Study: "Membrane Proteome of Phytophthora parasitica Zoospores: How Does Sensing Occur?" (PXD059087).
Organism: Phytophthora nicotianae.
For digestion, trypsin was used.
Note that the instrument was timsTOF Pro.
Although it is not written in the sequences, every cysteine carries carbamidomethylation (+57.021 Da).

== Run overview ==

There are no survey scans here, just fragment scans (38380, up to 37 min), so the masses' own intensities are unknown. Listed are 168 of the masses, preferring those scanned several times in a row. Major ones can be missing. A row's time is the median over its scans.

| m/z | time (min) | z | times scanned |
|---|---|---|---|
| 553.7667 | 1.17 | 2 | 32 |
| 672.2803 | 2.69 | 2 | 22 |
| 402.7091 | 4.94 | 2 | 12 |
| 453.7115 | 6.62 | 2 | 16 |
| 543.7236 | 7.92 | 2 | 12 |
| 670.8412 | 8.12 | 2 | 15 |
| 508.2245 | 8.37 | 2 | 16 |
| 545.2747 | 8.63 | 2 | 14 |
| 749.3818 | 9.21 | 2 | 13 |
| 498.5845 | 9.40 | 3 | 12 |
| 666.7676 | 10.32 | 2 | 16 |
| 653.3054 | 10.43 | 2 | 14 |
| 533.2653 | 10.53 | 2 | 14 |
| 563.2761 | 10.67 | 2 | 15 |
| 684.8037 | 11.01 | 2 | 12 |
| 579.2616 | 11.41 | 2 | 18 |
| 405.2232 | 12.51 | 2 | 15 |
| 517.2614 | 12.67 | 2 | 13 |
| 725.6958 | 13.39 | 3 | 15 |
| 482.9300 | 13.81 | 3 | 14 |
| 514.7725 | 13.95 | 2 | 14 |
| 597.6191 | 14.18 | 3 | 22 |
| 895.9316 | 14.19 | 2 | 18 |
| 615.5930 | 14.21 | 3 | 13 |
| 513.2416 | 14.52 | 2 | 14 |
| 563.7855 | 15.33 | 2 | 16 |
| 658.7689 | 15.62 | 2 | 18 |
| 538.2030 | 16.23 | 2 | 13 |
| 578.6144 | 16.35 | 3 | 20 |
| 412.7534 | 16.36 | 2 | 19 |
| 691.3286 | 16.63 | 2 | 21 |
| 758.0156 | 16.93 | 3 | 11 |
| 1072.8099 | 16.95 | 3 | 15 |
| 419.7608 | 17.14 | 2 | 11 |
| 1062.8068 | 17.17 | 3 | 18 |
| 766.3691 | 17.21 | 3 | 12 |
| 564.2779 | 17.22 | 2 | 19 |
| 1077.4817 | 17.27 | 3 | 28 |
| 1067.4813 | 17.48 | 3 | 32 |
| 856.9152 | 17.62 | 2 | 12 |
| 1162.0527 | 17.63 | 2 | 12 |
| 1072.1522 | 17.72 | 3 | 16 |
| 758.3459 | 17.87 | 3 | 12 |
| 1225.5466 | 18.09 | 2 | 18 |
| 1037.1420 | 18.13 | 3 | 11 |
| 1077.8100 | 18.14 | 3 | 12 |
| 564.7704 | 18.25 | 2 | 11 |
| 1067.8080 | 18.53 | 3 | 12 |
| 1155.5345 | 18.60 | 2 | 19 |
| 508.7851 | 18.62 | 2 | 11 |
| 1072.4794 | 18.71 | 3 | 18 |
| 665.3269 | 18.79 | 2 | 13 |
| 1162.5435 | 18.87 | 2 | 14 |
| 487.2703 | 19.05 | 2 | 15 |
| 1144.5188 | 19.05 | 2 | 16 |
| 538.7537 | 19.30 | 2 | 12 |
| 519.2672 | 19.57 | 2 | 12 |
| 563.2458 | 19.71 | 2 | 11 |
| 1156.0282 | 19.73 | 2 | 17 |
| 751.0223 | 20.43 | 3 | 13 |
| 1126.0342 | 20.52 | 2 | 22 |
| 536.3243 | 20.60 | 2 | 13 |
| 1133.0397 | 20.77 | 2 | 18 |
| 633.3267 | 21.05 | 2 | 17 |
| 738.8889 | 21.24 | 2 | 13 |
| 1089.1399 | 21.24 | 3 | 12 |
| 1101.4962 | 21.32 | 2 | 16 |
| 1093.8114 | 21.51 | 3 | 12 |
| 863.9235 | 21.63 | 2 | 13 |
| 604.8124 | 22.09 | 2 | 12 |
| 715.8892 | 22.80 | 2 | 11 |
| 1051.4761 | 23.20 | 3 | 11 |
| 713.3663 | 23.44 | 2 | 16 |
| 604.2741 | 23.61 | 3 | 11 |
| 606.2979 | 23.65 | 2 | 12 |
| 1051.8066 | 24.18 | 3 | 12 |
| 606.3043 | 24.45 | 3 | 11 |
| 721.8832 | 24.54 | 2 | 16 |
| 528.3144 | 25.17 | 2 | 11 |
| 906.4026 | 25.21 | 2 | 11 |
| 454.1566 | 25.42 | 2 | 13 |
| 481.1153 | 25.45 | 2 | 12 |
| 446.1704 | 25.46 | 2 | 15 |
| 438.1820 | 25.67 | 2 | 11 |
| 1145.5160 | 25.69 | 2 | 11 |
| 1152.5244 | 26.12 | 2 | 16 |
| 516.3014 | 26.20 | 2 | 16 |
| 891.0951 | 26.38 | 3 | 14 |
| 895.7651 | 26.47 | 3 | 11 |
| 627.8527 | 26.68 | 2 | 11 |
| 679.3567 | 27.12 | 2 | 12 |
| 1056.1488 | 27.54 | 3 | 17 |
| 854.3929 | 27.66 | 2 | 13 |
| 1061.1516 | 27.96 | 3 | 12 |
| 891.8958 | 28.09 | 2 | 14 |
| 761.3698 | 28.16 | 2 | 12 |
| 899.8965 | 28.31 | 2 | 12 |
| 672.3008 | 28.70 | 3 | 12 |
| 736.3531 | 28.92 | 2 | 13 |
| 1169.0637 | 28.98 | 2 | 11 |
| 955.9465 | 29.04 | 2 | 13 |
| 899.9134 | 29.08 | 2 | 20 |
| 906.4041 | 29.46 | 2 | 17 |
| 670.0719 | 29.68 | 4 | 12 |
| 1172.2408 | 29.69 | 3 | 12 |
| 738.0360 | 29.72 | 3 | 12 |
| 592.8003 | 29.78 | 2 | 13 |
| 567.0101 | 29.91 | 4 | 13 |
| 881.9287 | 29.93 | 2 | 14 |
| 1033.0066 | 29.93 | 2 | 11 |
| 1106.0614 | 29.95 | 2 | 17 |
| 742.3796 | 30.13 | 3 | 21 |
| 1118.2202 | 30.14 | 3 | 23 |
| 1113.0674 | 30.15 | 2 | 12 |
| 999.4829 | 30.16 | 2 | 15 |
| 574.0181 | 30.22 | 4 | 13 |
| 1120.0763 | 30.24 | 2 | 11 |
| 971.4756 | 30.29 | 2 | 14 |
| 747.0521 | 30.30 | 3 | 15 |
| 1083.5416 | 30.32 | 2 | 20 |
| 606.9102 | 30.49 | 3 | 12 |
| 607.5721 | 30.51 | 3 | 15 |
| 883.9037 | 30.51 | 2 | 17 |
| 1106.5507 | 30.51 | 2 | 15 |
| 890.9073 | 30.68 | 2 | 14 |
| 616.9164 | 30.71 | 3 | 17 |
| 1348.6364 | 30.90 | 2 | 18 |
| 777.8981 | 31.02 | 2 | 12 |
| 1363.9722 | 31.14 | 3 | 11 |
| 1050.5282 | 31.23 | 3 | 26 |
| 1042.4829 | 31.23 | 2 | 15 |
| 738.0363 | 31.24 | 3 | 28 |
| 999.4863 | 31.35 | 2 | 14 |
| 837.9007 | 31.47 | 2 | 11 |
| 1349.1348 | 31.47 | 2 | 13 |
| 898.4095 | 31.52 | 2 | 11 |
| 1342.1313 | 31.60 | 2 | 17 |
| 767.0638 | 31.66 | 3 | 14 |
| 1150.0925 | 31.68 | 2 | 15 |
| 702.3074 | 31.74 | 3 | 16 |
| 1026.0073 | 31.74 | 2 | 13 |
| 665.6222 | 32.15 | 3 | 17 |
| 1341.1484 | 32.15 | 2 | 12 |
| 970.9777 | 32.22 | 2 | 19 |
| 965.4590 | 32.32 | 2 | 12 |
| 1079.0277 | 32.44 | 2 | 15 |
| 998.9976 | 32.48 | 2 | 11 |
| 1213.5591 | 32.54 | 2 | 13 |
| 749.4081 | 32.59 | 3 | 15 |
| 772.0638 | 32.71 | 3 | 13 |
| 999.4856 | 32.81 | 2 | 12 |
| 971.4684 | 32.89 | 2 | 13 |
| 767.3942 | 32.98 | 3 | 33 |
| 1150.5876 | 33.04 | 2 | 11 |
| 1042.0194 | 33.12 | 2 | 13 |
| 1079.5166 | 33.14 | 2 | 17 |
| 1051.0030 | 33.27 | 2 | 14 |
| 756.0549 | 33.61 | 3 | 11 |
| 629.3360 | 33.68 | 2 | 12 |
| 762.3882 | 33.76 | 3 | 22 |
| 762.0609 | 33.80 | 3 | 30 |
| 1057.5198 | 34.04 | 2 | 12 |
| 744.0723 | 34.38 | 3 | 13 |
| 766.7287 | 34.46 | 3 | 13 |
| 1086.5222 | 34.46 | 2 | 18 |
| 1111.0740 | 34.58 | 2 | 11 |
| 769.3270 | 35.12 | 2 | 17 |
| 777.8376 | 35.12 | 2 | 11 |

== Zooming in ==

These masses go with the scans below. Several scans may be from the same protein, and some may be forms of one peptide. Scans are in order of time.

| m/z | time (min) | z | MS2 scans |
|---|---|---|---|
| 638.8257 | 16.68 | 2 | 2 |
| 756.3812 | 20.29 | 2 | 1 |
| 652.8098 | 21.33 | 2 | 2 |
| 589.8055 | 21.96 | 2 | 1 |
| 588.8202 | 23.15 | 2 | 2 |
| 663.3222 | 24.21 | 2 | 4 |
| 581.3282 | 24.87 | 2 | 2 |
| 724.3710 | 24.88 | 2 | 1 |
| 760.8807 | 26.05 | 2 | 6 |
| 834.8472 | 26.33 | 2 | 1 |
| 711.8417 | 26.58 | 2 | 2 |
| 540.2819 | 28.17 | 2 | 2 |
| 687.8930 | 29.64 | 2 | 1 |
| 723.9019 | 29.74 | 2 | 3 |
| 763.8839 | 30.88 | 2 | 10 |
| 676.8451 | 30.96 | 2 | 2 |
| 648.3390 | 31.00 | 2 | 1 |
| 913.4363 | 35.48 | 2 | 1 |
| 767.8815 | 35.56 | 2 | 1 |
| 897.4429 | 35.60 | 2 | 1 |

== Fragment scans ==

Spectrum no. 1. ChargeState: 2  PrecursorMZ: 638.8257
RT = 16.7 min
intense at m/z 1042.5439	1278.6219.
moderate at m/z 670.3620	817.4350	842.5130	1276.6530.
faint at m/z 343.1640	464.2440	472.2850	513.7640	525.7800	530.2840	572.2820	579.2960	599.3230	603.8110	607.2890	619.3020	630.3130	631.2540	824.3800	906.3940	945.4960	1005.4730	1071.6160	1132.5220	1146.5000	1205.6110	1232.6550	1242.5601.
Annotated peaks:
  599.3230 y5
  670.3620 y6 +A
  817.4350 y7 +F
  945.4960 y8 +Q
  1042.5439 y9 +P
  1205.6110 y10 +Y
  607.2890 b5
  1005.4730 b9
  579.2960 a5
  630.3130 p-NH3²⁺
  1276.6530 p
  572.2820 int. PQFAQ
Proposed sequence: AYPQFAQQAPR [99%]
Protein: Ubiquitin carboxyl-terminal hydrolase (L917_07560, W2LCX1)

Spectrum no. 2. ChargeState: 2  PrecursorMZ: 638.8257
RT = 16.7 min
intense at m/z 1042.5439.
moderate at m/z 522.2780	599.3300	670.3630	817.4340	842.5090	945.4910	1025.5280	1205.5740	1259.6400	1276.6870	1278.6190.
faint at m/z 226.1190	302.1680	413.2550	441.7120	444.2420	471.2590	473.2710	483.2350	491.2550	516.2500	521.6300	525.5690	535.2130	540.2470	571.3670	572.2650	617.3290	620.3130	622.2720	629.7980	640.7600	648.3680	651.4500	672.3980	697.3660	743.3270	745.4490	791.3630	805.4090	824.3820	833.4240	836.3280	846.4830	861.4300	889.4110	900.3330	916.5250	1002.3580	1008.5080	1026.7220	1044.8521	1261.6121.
Same precursor as scan 1 and at about the same time. Shared peaks include scan 1's y5, y6, y7, y8 and y9.
Annotated peaks:
  599.3300 y5
  670.3630 y6 +A
  817.4340 y7 +F
  945.4910 y8 +Q
  1042.5439 y9 +P
  1025.5280 y9-NH3
  226.1190 int. PQ
Proposed sequence: AYPQFAQQAPR [99%]
Protein: Ubiquitin carboxyl-terminal hydrolase (L917_07560, W2LCX1)

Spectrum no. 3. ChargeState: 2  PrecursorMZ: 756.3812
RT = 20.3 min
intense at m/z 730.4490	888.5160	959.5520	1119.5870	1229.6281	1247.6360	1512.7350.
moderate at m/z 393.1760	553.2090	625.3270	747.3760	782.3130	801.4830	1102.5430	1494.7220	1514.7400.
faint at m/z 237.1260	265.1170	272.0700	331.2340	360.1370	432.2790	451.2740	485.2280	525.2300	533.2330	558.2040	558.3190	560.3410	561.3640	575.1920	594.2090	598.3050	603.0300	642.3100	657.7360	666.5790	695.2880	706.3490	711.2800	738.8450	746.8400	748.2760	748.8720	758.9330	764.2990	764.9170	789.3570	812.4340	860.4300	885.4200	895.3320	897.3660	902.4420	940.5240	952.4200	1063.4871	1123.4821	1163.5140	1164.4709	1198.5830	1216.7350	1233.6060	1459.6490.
Annotated peaks:
  331.2340 y3 +LAK
  432.2790 y4 +T
  560.3410 y5 +Q
  730.4490 y7 +GL
  801.4830 y8 +A
  888.5160 y9 +S
  959.5520 y10 +A
  1119.5870 y11 +C
  1247.6360 y12 +Q
  265.1170 b2 +TY
  393.1760 b3 +Q
  553.2090 b4 +C
  711.2800 b6 +AS
  782.3130 b7 +A
  952.4200 b9 +GL
  1102.5430 y11-NH3
  1229.6281 y12-H2O
  764.2990 b7-H2O
  1163.5140 b11-H2O
  237.1260 a2
  747.3760 p-H2O²⁺
Proposed sequence: TYQCASAGLQTLAK [99%]
Protein: Ricin B lectin domain-containing protein (AM587_10007963, A0A0W8CL28)

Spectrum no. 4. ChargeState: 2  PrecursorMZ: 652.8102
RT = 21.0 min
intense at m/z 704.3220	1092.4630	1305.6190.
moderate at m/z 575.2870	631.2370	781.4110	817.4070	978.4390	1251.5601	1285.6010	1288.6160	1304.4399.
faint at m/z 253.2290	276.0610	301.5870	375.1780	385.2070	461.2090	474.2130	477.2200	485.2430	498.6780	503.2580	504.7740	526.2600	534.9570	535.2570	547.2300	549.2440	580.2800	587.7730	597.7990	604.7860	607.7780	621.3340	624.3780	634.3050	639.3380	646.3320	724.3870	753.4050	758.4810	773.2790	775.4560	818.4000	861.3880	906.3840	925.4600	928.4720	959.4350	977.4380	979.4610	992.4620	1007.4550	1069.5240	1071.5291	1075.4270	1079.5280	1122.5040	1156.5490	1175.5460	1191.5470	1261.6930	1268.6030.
Annotated peaks:
  704.3220 y6
  817.4070 y7 +I
  977.4380 y8 +C
  1092.4630 y9 +D
  959.4350 y8-H2O
Proposed sequence: LVDCIEEAAER [99%]
Protein: Ricin B lectin domain-containing protein (AM587_10007963, A0A0W8CL28)

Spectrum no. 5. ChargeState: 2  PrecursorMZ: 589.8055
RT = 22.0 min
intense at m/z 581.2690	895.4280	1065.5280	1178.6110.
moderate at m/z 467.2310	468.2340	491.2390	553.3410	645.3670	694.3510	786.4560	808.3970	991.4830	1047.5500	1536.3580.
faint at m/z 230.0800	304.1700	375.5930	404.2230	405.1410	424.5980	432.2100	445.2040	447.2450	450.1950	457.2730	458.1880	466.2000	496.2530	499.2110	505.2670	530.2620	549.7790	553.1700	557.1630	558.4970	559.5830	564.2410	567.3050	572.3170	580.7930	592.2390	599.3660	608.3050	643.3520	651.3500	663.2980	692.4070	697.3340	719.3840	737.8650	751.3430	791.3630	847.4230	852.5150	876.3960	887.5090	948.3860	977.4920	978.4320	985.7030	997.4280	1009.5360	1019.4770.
Annotated peaks:
  467.2310 y3 +YER
  581.2690 y4 +N
  694.3510 y5 +I
  808.3970 y6 +N
  895.4280 y7 +S
  1065.5280 y9 +GI
  450.1950 y3-NH3
  564.2410 y4-NH3
  791.3630 y6-NH3
  991.4830 y8-NH3
  496.2530 y8-NH3²⁺
  1178.6110 p
Proposed sequence: LGISNINYER [90%]
Protein: NADH dehydrogenase subunit 11 (nad11, A0A222AK80)

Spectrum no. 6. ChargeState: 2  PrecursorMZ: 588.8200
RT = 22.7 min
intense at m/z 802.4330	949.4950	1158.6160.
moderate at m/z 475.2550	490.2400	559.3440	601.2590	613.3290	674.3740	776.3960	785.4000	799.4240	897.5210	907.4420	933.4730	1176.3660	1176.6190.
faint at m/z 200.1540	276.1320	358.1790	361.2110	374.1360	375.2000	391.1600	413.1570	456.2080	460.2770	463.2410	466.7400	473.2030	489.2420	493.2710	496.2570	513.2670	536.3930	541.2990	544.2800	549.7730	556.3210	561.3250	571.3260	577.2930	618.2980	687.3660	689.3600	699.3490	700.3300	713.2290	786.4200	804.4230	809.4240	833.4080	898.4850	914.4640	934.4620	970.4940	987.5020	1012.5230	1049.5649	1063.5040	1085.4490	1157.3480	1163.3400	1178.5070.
Annotated peaks:
  361.2110 y3 +VDK
  460.2770 y4 +V
  559.3440 y5 +V
  674.3740 y6 +D
  802.4330 y7 +Q
  949.4950 y8 +F
  475.2550 y8²⁺
  375.2000 b3 +QVF
  618.2980 b5 +QD
  785.4000 y7-NH3
  466.7400 y8-NH3²⁺
  358.1790 b3-NH3
  601.2590 b5-NH3
  699.3490 b6-H2O
  700.3300 b6-NH3
  1012.5230 b9-H2O
  391.1600 int. FQD
Proposed sequence: QVFQDVVVDK [99%]
Protein: Ubiquitin carboxyl-terminal hydrolase (L917_07560, W2LCX1)

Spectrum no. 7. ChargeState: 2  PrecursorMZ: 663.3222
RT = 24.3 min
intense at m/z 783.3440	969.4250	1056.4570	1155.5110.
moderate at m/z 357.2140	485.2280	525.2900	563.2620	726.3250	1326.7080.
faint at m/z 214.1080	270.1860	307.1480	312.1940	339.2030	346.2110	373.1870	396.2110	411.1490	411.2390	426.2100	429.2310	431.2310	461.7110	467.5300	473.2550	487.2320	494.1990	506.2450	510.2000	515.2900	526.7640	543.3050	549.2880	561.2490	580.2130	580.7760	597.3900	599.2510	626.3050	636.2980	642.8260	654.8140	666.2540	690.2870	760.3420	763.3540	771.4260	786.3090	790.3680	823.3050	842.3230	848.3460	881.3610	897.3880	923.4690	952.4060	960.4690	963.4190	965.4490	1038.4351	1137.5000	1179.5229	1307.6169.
Annotated peaks:
  346.2110 y3 +AQK
  506.2450 y4 +C
  563.2620 y5 +G
  726.3250 y6 +Y
  783.3440 y7 +G
  969.4250 y8 +W
  1056.4570 y9 +S
  1155.5110 y10 +V
  270.1860 b3 +GIV
  357.2140 b4 +S
  1179.5229 b11
  952.4060 y8-NH3
  1038.4351 y9-H2O
  1137.5000 y10-H2O
  626.3050 y11-NH3²⁺
  339.2030 b4-H2O
  525.2900 b5-H2O
  654.8140 p-NH3²⁺
  373.1870 int. VSW
Proposed sequence: GIVSWGYGCAQK [99%]
Protein: Trypsin (P00761, Sus scrofa), a common contaminant

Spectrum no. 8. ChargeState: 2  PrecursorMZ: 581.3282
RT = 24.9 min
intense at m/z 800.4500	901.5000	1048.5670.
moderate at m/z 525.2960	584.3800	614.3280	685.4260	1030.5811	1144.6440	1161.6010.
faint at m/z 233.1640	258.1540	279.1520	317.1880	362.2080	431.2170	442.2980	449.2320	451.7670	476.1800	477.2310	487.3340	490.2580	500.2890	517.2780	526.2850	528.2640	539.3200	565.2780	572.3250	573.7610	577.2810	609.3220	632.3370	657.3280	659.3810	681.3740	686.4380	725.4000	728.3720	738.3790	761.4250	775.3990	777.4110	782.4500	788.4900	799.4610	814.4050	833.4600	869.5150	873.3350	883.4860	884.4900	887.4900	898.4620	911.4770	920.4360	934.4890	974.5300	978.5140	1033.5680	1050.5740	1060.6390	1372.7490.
Annotated peaks:
  584.3800 y5
  685.4260 y6 +T
  800.4500 y7 +D
  901.5000 y8 +T
  1048.5670 y9 +F
  362.2080 b3 +IFT
  477.2310 b4 +D
  887.4900 b8
  782.4500 y7-H2O
  883.4860 y8-H2O
  657.3280 b6-H2O
  233.1640 a2
  572.3250 p-H2O²⁺
Proposed sequence: IFTDTPLVQK [99%]
Protein: NADH dehydrogenase subunit 11 (nad11, A0A222AK80)

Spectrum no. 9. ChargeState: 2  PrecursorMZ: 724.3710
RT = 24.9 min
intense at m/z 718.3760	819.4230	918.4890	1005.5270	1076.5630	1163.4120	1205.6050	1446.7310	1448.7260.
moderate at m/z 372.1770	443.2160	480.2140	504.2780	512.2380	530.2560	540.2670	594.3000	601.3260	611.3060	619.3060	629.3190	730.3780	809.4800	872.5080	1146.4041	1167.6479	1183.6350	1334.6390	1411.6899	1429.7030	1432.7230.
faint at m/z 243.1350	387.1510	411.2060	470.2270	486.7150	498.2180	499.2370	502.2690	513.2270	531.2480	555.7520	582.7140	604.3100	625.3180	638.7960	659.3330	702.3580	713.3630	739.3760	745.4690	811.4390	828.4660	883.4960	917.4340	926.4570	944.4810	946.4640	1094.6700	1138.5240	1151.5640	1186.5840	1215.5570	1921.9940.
Annotated peaks:
  504.2780 y4
  619.3060 y5 +D
  718.3760 y6 +V
  819.4230 y7 +T
  918.4890 y8 +V
  1005.5270 y9 +S
  1076.5630 y10 +A
  1205.6050 y11 +E
  1334.6390 y12 +E
  243.1350 b2 +LE
  372.1770 b3 +E
  443.2160 b4 +A
  629.3190 b6 +SV
  1186.5840 b11
  594.3000 y11-H2O²⁺
  512.2380 b5-H2O
  611.3060 b6-H2O
  926.4570 b9-H2O
Proposed sequence: LEEASVTVDELSR [99%]
Protein: Cytoplasmic dynein 2 heavy chain 1 (L916_21389, W2HRM3)

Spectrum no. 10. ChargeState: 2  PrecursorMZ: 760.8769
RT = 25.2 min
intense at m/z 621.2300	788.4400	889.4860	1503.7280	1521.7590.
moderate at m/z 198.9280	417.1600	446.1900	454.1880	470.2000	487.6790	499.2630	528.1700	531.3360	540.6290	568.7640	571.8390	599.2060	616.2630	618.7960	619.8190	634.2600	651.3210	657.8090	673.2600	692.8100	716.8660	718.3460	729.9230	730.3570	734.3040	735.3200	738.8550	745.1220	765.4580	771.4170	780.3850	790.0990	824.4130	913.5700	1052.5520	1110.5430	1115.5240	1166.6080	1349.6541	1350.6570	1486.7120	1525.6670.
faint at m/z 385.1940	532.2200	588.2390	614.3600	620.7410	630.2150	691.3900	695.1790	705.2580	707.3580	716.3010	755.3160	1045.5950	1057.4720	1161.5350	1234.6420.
Annotated peaks: no ion series assigned
Proposed sequence: unidentified

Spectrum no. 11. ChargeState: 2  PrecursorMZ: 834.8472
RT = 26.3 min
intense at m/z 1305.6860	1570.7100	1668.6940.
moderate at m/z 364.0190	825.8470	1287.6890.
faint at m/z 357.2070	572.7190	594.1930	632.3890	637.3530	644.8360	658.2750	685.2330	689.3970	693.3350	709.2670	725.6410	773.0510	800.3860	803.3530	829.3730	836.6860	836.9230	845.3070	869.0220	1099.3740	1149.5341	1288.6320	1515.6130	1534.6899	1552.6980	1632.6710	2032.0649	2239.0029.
Annotated peaks: no ion series assigned
Proposed sequence: unassigned

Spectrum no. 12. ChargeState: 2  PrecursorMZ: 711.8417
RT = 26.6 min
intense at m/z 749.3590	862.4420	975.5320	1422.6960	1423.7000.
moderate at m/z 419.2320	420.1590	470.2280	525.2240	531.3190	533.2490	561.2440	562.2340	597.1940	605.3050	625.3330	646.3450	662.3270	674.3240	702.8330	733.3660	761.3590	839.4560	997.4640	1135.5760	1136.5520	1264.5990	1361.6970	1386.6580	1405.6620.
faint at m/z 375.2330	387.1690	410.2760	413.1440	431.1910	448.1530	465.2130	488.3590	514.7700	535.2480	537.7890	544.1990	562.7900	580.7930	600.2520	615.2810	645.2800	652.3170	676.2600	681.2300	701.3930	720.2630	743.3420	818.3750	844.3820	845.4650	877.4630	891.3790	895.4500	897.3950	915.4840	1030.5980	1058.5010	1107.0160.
Annotated peaks:
  419.2320 y4
  605.3050 y5 +W
  662.3270 y6 +G
  749.3590 y7 +S
  862.4420 y8 +I
  975.5320 y9 +L
  1135.5760 y10 +C
  1264.5990 y11 +E
  448.1530 b4
  561.2440 b5 +L
  674.3240 b6 +I
  761.3590 b7 +S
  818.3750 b8 +G
  743.3420 b7-H2O
  420.1590 a4
  702.8330 p-H2O²⁺
Proposed sequence: GTECLISGWGNTK [99%]
Protein: Trypsin (P00761, Sus scrofa), a common contaminant

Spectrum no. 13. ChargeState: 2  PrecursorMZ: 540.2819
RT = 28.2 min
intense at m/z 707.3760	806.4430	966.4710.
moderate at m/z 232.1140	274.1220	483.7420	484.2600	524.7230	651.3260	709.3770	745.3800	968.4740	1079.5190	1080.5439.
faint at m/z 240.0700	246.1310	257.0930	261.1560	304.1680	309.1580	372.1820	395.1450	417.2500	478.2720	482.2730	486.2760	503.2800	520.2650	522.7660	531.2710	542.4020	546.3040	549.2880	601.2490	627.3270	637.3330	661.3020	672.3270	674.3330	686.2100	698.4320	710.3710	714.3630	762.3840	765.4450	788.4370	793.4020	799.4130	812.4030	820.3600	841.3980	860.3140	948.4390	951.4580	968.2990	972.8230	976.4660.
Annotated peaks:
  261.1560 y3 +GGK
  503.2800 y5 +LE
  707.3760 y7 +GF
  806.4430 y8 +V
  966.4710 y9 +C
  483.7420 y9²⁺
  274.1220 b2 +IC
  788.4370 y8-H2O
  246.1310 a2
  531.2710 p-H2O²⁺
  304.1680 int. VGF
  417.2500 int. VGFL
Proposed sequence: ICVGFLEGGK [99%]
Protein: Trypsin (P00761, Sus scrofa), a common contaminant

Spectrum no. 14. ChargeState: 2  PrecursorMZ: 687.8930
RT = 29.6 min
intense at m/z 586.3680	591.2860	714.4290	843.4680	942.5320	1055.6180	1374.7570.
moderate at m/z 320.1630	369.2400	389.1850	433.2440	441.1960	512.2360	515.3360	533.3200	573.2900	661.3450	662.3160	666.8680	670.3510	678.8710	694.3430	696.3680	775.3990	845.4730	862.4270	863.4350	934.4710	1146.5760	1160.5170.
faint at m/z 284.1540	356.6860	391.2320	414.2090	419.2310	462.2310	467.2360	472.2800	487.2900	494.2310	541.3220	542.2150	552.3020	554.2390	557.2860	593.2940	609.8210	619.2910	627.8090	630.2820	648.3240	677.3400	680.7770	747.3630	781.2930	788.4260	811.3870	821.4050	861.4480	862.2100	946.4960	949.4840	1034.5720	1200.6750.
Annotated peaks:
  515.3360 y5
  586.3680 y6 +A
  714.4290 y7 +Q
  843.4680 y8 +E
  942.5320 y9 +V
  1055.6180 y10 +L
  320.1630 b3 +YGV
  433.2440 b4 +L
  661.3450 b6 +VE
  1200.6750 b12
Proposed sequence: YGVLVEQAGVALR [99%]
Protein: Thioredoxin domain-containing protein (L915_19078, W2FVV8)

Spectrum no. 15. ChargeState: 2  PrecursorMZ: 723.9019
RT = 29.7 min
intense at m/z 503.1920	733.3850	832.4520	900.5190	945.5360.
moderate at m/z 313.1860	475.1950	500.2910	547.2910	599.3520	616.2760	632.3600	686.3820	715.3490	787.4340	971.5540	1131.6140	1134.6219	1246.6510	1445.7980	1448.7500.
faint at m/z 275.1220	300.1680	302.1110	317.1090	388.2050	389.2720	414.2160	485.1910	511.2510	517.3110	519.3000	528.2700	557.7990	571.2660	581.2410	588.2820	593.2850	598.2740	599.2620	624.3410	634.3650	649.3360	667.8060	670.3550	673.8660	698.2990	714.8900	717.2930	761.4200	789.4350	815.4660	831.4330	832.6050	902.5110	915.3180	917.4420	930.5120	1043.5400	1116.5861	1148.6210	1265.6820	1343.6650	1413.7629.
Annotated peaks:
  500.2910 y4
  599.3520 y5 +V
  686.3820 y6 +S
  787.4340 y7 +T
  900.5190 y8 +L
  971.5540 y9 +A
  1134.6219 y10 +Y
  624.3410 y11²⁺ +L
  313.1860 b3 +AQL
  547.2910 b5 +YA
  761.4200 b7 +LT
  1116.5861 y10-H2O
  831.4330 b8-NH3
  714.8900 p-H2O²⁺
Proposed sequence: AQLYALTSVPVER [99%]
Protein: Ubiquitin carboxyl-terminal hydrolase (L917_07560, W2LCX1)
Likely interfering peptide: NSDWIVTDGATLR, charge 2, m/z 724.37; its peaks: b3 317.1090, b4 503.1920, y5 517.3110, b5 616.2760, y7 733.3850, y8 832.4520, y9 945.5360, y10 1131.6140, y11 1246.6510

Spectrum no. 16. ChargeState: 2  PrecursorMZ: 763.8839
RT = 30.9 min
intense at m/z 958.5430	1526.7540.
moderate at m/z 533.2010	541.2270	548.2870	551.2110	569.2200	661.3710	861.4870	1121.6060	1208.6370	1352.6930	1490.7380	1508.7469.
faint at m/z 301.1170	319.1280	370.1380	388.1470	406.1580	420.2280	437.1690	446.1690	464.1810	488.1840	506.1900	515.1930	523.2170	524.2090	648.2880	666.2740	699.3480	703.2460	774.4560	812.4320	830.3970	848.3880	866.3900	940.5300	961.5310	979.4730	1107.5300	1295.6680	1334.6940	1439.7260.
Annotated peaks:
  420.2280 y3 +CLK
  548.2870 y4 +Q
  661.3710 y5 +L
  774.4560 y6 +L
  861.4870 y7 +S
  958.5430 y8 +P
  1121.6060 y9 +Y
  1208.6370 y10 +S
  1295.6680 y11 +S
  1352.6930 y12 +G
  1439.7260 y13 +S
  319.1280 b4
  406.1580 b5 +S
  569.2200 b6 +Y
  666.2740 b7 +P
  866.3900 b9 +SL
  979.4730 b10 +L
  1107.5300 b11 +Q
  940.5300 y8-H2O
  301.1170 b4-H2O
  388.1470 b5-H2O
  551.2110 b6-H2O
  848.3880 b9-H2O
  541.2270 a6
  1526.7540 p
  699.3480 int. PSLLQC
Proposed sequence: SSGSSYPSLLQCLK [99%]
Protein: Trypsin (P00761, Sus scrofa), a common contaminant

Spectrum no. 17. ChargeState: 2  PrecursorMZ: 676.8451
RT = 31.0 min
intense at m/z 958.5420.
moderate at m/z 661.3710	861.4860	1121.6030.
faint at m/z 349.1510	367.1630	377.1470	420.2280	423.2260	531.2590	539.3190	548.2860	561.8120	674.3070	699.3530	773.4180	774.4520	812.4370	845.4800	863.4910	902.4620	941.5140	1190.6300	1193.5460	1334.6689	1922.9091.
Relative to scan 16, the neutral mass is about 174.08 Da lighter. Recurring here: scan 16's y3, y4, y5, y6, y7, y8 and y9.
Annotated peaks:
  420.2280 y3 +CLK
  548.2860 y4 +Q
  661.3710 y5 +L
  774.4520 y6 +L
  861.4860 y7 +S
  958.5420 y8 +P
  1121.6030 y9 +Y
  531.2590 y4-NH3
  941.5140 y8-NH3
  1190.6300 y10-H2O
  377.1470 b4-H2O
  539.3190 int. PSLLQ
  699.3530 int. PSLLQC
Proposed sequence: GSSYPSLLQCLK [99%]
Protein: Trypsin (P00761, Sus scrofa), a common contaminant

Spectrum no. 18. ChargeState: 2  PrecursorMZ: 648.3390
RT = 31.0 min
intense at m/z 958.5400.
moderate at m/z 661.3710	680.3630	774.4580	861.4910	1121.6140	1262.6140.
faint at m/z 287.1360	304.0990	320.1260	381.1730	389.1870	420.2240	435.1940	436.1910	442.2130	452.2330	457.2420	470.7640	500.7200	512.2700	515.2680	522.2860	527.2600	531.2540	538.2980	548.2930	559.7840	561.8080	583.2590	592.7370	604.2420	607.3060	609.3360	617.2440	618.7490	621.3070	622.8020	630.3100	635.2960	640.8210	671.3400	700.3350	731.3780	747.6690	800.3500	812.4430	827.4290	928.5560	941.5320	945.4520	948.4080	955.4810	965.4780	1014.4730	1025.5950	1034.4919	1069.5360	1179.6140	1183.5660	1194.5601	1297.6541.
Compared with scan 17, this peptide measures about 57.01 Da lighter. The peaks in common include scan 17's y3, y4, y5, y6, y7, y8 and y9.
Annotated peaks:
  420.2240 y3 +CLK
  548.2930 y4 +Q
  661.3710 y5 +L
  774.4580 y6 +L
  861.4910 y7 +S
  958.5400 y8 +P
  1121.6140 y9 +Y
  435.1940 b4
  635.2960 b6 +SL
  531.2540 y4-NH3
  470.7640 y8-H2O²⁺
  320.1260 b3-H2O
  515.2680 int. LLQC
Proposed sequence: SSYPSLLQCLK [99%]
Protein: Trypsin (P00761, Sus scrofa), a common contaminant

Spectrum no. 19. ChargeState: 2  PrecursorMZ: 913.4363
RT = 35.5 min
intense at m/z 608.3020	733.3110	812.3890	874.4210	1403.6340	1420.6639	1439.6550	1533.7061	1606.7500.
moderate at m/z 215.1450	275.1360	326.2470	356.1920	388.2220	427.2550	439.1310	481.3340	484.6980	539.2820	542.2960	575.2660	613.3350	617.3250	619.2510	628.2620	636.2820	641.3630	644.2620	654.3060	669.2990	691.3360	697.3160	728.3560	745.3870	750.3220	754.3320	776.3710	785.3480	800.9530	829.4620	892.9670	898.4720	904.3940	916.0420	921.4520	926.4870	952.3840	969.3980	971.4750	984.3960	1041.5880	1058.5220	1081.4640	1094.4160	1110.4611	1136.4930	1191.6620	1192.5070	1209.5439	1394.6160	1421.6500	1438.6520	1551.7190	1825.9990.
Annotated peaks:
  275.1360 y3 +AAN
  388.2220 y4 +I
  617.3250 y6 +QT
  745.3870 y7 +Q
  636.2820 b5
  750.3220 b6 +N
  1081.4640 b8 +W(+31.99)I
  1209.5439 b9 +Q
  1438.6520 b11 +QT
  1551.7190 b12 +I
  728.3560 y7-NH3
  1058.5220 y9-H2O
  619.2510 b5-NH3
  733.3110 b6-NH3
  1192.5070 b9-NH3
  1533.7061 b12-H2O
Proposed sequence: VCNYVNW(+31.99)IQQTIAAN [40%]
Protein: Trypsin (P00761, Sus scrofa), a common contaminant, if the peptide is right

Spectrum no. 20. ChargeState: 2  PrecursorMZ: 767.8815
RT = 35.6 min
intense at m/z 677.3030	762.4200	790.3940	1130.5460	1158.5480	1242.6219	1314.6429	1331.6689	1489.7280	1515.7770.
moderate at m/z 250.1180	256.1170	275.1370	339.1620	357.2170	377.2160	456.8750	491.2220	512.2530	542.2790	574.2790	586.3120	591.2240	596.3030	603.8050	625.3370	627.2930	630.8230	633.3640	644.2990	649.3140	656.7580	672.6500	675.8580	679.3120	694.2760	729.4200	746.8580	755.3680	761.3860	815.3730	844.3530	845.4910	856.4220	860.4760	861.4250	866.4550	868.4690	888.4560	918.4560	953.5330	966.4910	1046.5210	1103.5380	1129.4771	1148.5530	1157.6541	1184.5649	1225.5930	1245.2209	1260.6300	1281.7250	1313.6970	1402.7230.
Annotated peaks:
  275.1370 y3 +AAN
  491.2220 b4
  677.3030 b5 +W
  790.3940 b6 +I
  918.4560 b7 +Q
  1046.5210 b8 +Q
  1260.6300 b10 +TI
  1331.6689 b11 +A
  1402.7230 b12 +A
  1130.5460 b9-NH3
  1242.6219 b10-H2O
  1313.6970 b11-H2O
  1314.6429 b11-NH3
  250.1180 a2
  649.3140 a5
  357.2170 int. TIAA
  542.2790 int. NWIQ
Proposed sequence: NYVNWIQQTIAAN [99%]
Protein: Trypsin (P00761, Sus scrofa), a common contaminant

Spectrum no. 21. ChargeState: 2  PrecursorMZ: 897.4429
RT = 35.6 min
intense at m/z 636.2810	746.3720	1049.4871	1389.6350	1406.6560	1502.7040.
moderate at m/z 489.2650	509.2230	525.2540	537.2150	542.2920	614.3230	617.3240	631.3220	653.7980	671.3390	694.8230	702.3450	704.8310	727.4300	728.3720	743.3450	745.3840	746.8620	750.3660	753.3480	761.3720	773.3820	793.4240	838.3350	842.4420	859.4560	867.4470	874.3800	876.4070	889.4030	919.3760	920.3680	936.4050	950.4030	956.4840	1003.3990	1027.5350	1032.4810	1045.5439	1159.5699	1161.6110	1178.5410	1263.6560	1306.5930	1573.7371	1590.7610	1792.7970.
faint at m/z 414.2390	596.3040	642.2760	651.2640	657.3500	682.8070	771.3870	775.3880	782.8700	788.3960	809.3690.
Annotated peaks:
  489.2650 y5
  617.3240 y6 +Q
  745.3840 y7 +Q
  537.2150 b4
  636.2810 b5 +V
  936.4050 b7 +NW
  1049.4871 b8 +I
  1406.6560 b11 +QQT
  1590.7610 b13 +IA
  1027.5350 y9-NH3
  919.3760 b7-NH3
  1389.6350 b11-NH3
  1502.7040 b12-NH3
  1573.7371 b13-NH3
Proposed sequence: VCNYVNWIQQTIAAN [99%]
Protein: Trypsin (P00761, Sus scrofa), a common contaminant

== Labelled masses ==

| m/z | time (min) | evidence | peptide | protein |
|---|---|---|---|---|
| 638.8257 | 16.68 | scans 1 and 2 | AYPQFAQQAPR | Ubiquitin carboxyl-terminal hydrolase (W2LCX1) |
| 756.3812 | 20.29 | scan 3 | TYQCASAGLQTLAK | Ricin B lectin domain-containing protein (A0A0W8CL28) |
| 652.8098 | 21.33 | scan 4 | LVDCIEEAAER | Ricin B lectin domain-containing protein (A0A0W8CL28) |
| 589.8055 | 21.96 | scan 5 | LGISNINYER | nad11 |
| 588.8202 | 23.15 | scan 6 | QVFQDVVVDK | Ubiquitin carboxyl-terminal hydrolase (W2LCX1) |
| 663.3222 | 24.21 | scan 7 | GIVSWGYGCAQK | Trypsin (P00761) of Sus scrofa, a contaminant |
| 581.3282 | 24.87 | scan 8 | IFTDTPLVQK | nad11 |
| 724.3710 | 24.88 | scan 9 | LEEASVTVDELSR | Cytoplasmic dynein 2 heavy chain 1 (W2HRM3) |
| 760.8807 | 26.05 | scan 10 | not assigned | - |
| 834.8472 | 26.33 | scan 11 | not assigned | - |
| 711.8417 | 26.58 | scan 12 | GTECLISGWGNTK | Trypsin (P00761) of Sus scrofa, a contaminant |
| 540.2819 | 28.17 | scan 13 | ICVGFLEGGK | Trypsin (P00761) of Sus scrofa, a contaminant |
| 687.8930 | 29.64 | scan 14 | YGVLVEQAGVALR | Thioredoxin domain-containing protein (W2FVV8) |
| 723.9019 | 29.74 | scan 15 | AQLYALTSVPVER | Ubiquitin carboxyl-terminal hydrolase (W2LCX1) |
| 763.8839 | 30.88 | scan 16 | SSGSSYPSLLQCLK | Trypsin (P00761) of Sus scrofa, a contaminant |
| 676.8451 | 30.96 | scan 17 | GSSYPSLLQCLK | Trypsin (P00761) of Sus scrofa, a contaminant |
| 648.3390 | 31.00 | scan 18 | SSYPSLLQCLK | Trypsin (P00761) of Sus scrofa, a contaminant |
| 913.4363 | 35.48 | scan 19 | VCNYVNW(+31.99)IQQTIAAN (only a guess) | Trypsin (P00761) of Sus scrofa, a contaminant, if the peptide is right |
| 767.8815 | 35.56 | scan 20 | NYVNWIQQTIAAN | Trypsin (P00761) of Sus scrofa, a contaminant |
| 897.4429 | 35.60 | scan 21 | VCNYVNWIQQTIAAN | Trypsin (P00761) of Sus scrofa, a contaminant |

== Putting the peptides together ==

- Scans 1, 2, 6 and 15: 3 peptides of Ubiquitin carboxyl-terminal hydrolase (L917_07560, W2LCX1). These scans cover residues 12-21, 30-42 and 181-191 of its 504 residues.
- Scans 3 and 4: 2 peptides of Ricin B lectin domain-containing protein (AM587_10007963, A0A0W8CL28). These scans cover residues 1701-1714 and 1815-1825 of its 1974 residues.
- Scans 5 and 8: 2 peptides of NADH dehydrogenase subunit 11 (nad11, A0A222AK80). These scans cover residues 72-81 and 331-340 of its 669 residues.
- Scans 7, 12, 13, 16, 17, 18, 20 and 21: 8 peptides of Trypsin (P00761, Sus scrofa), a common contaminant. These scans cover residues 121-147, 169-178, 197-208 and 217-231 of its 231 residues. Scan 19 may belong here too.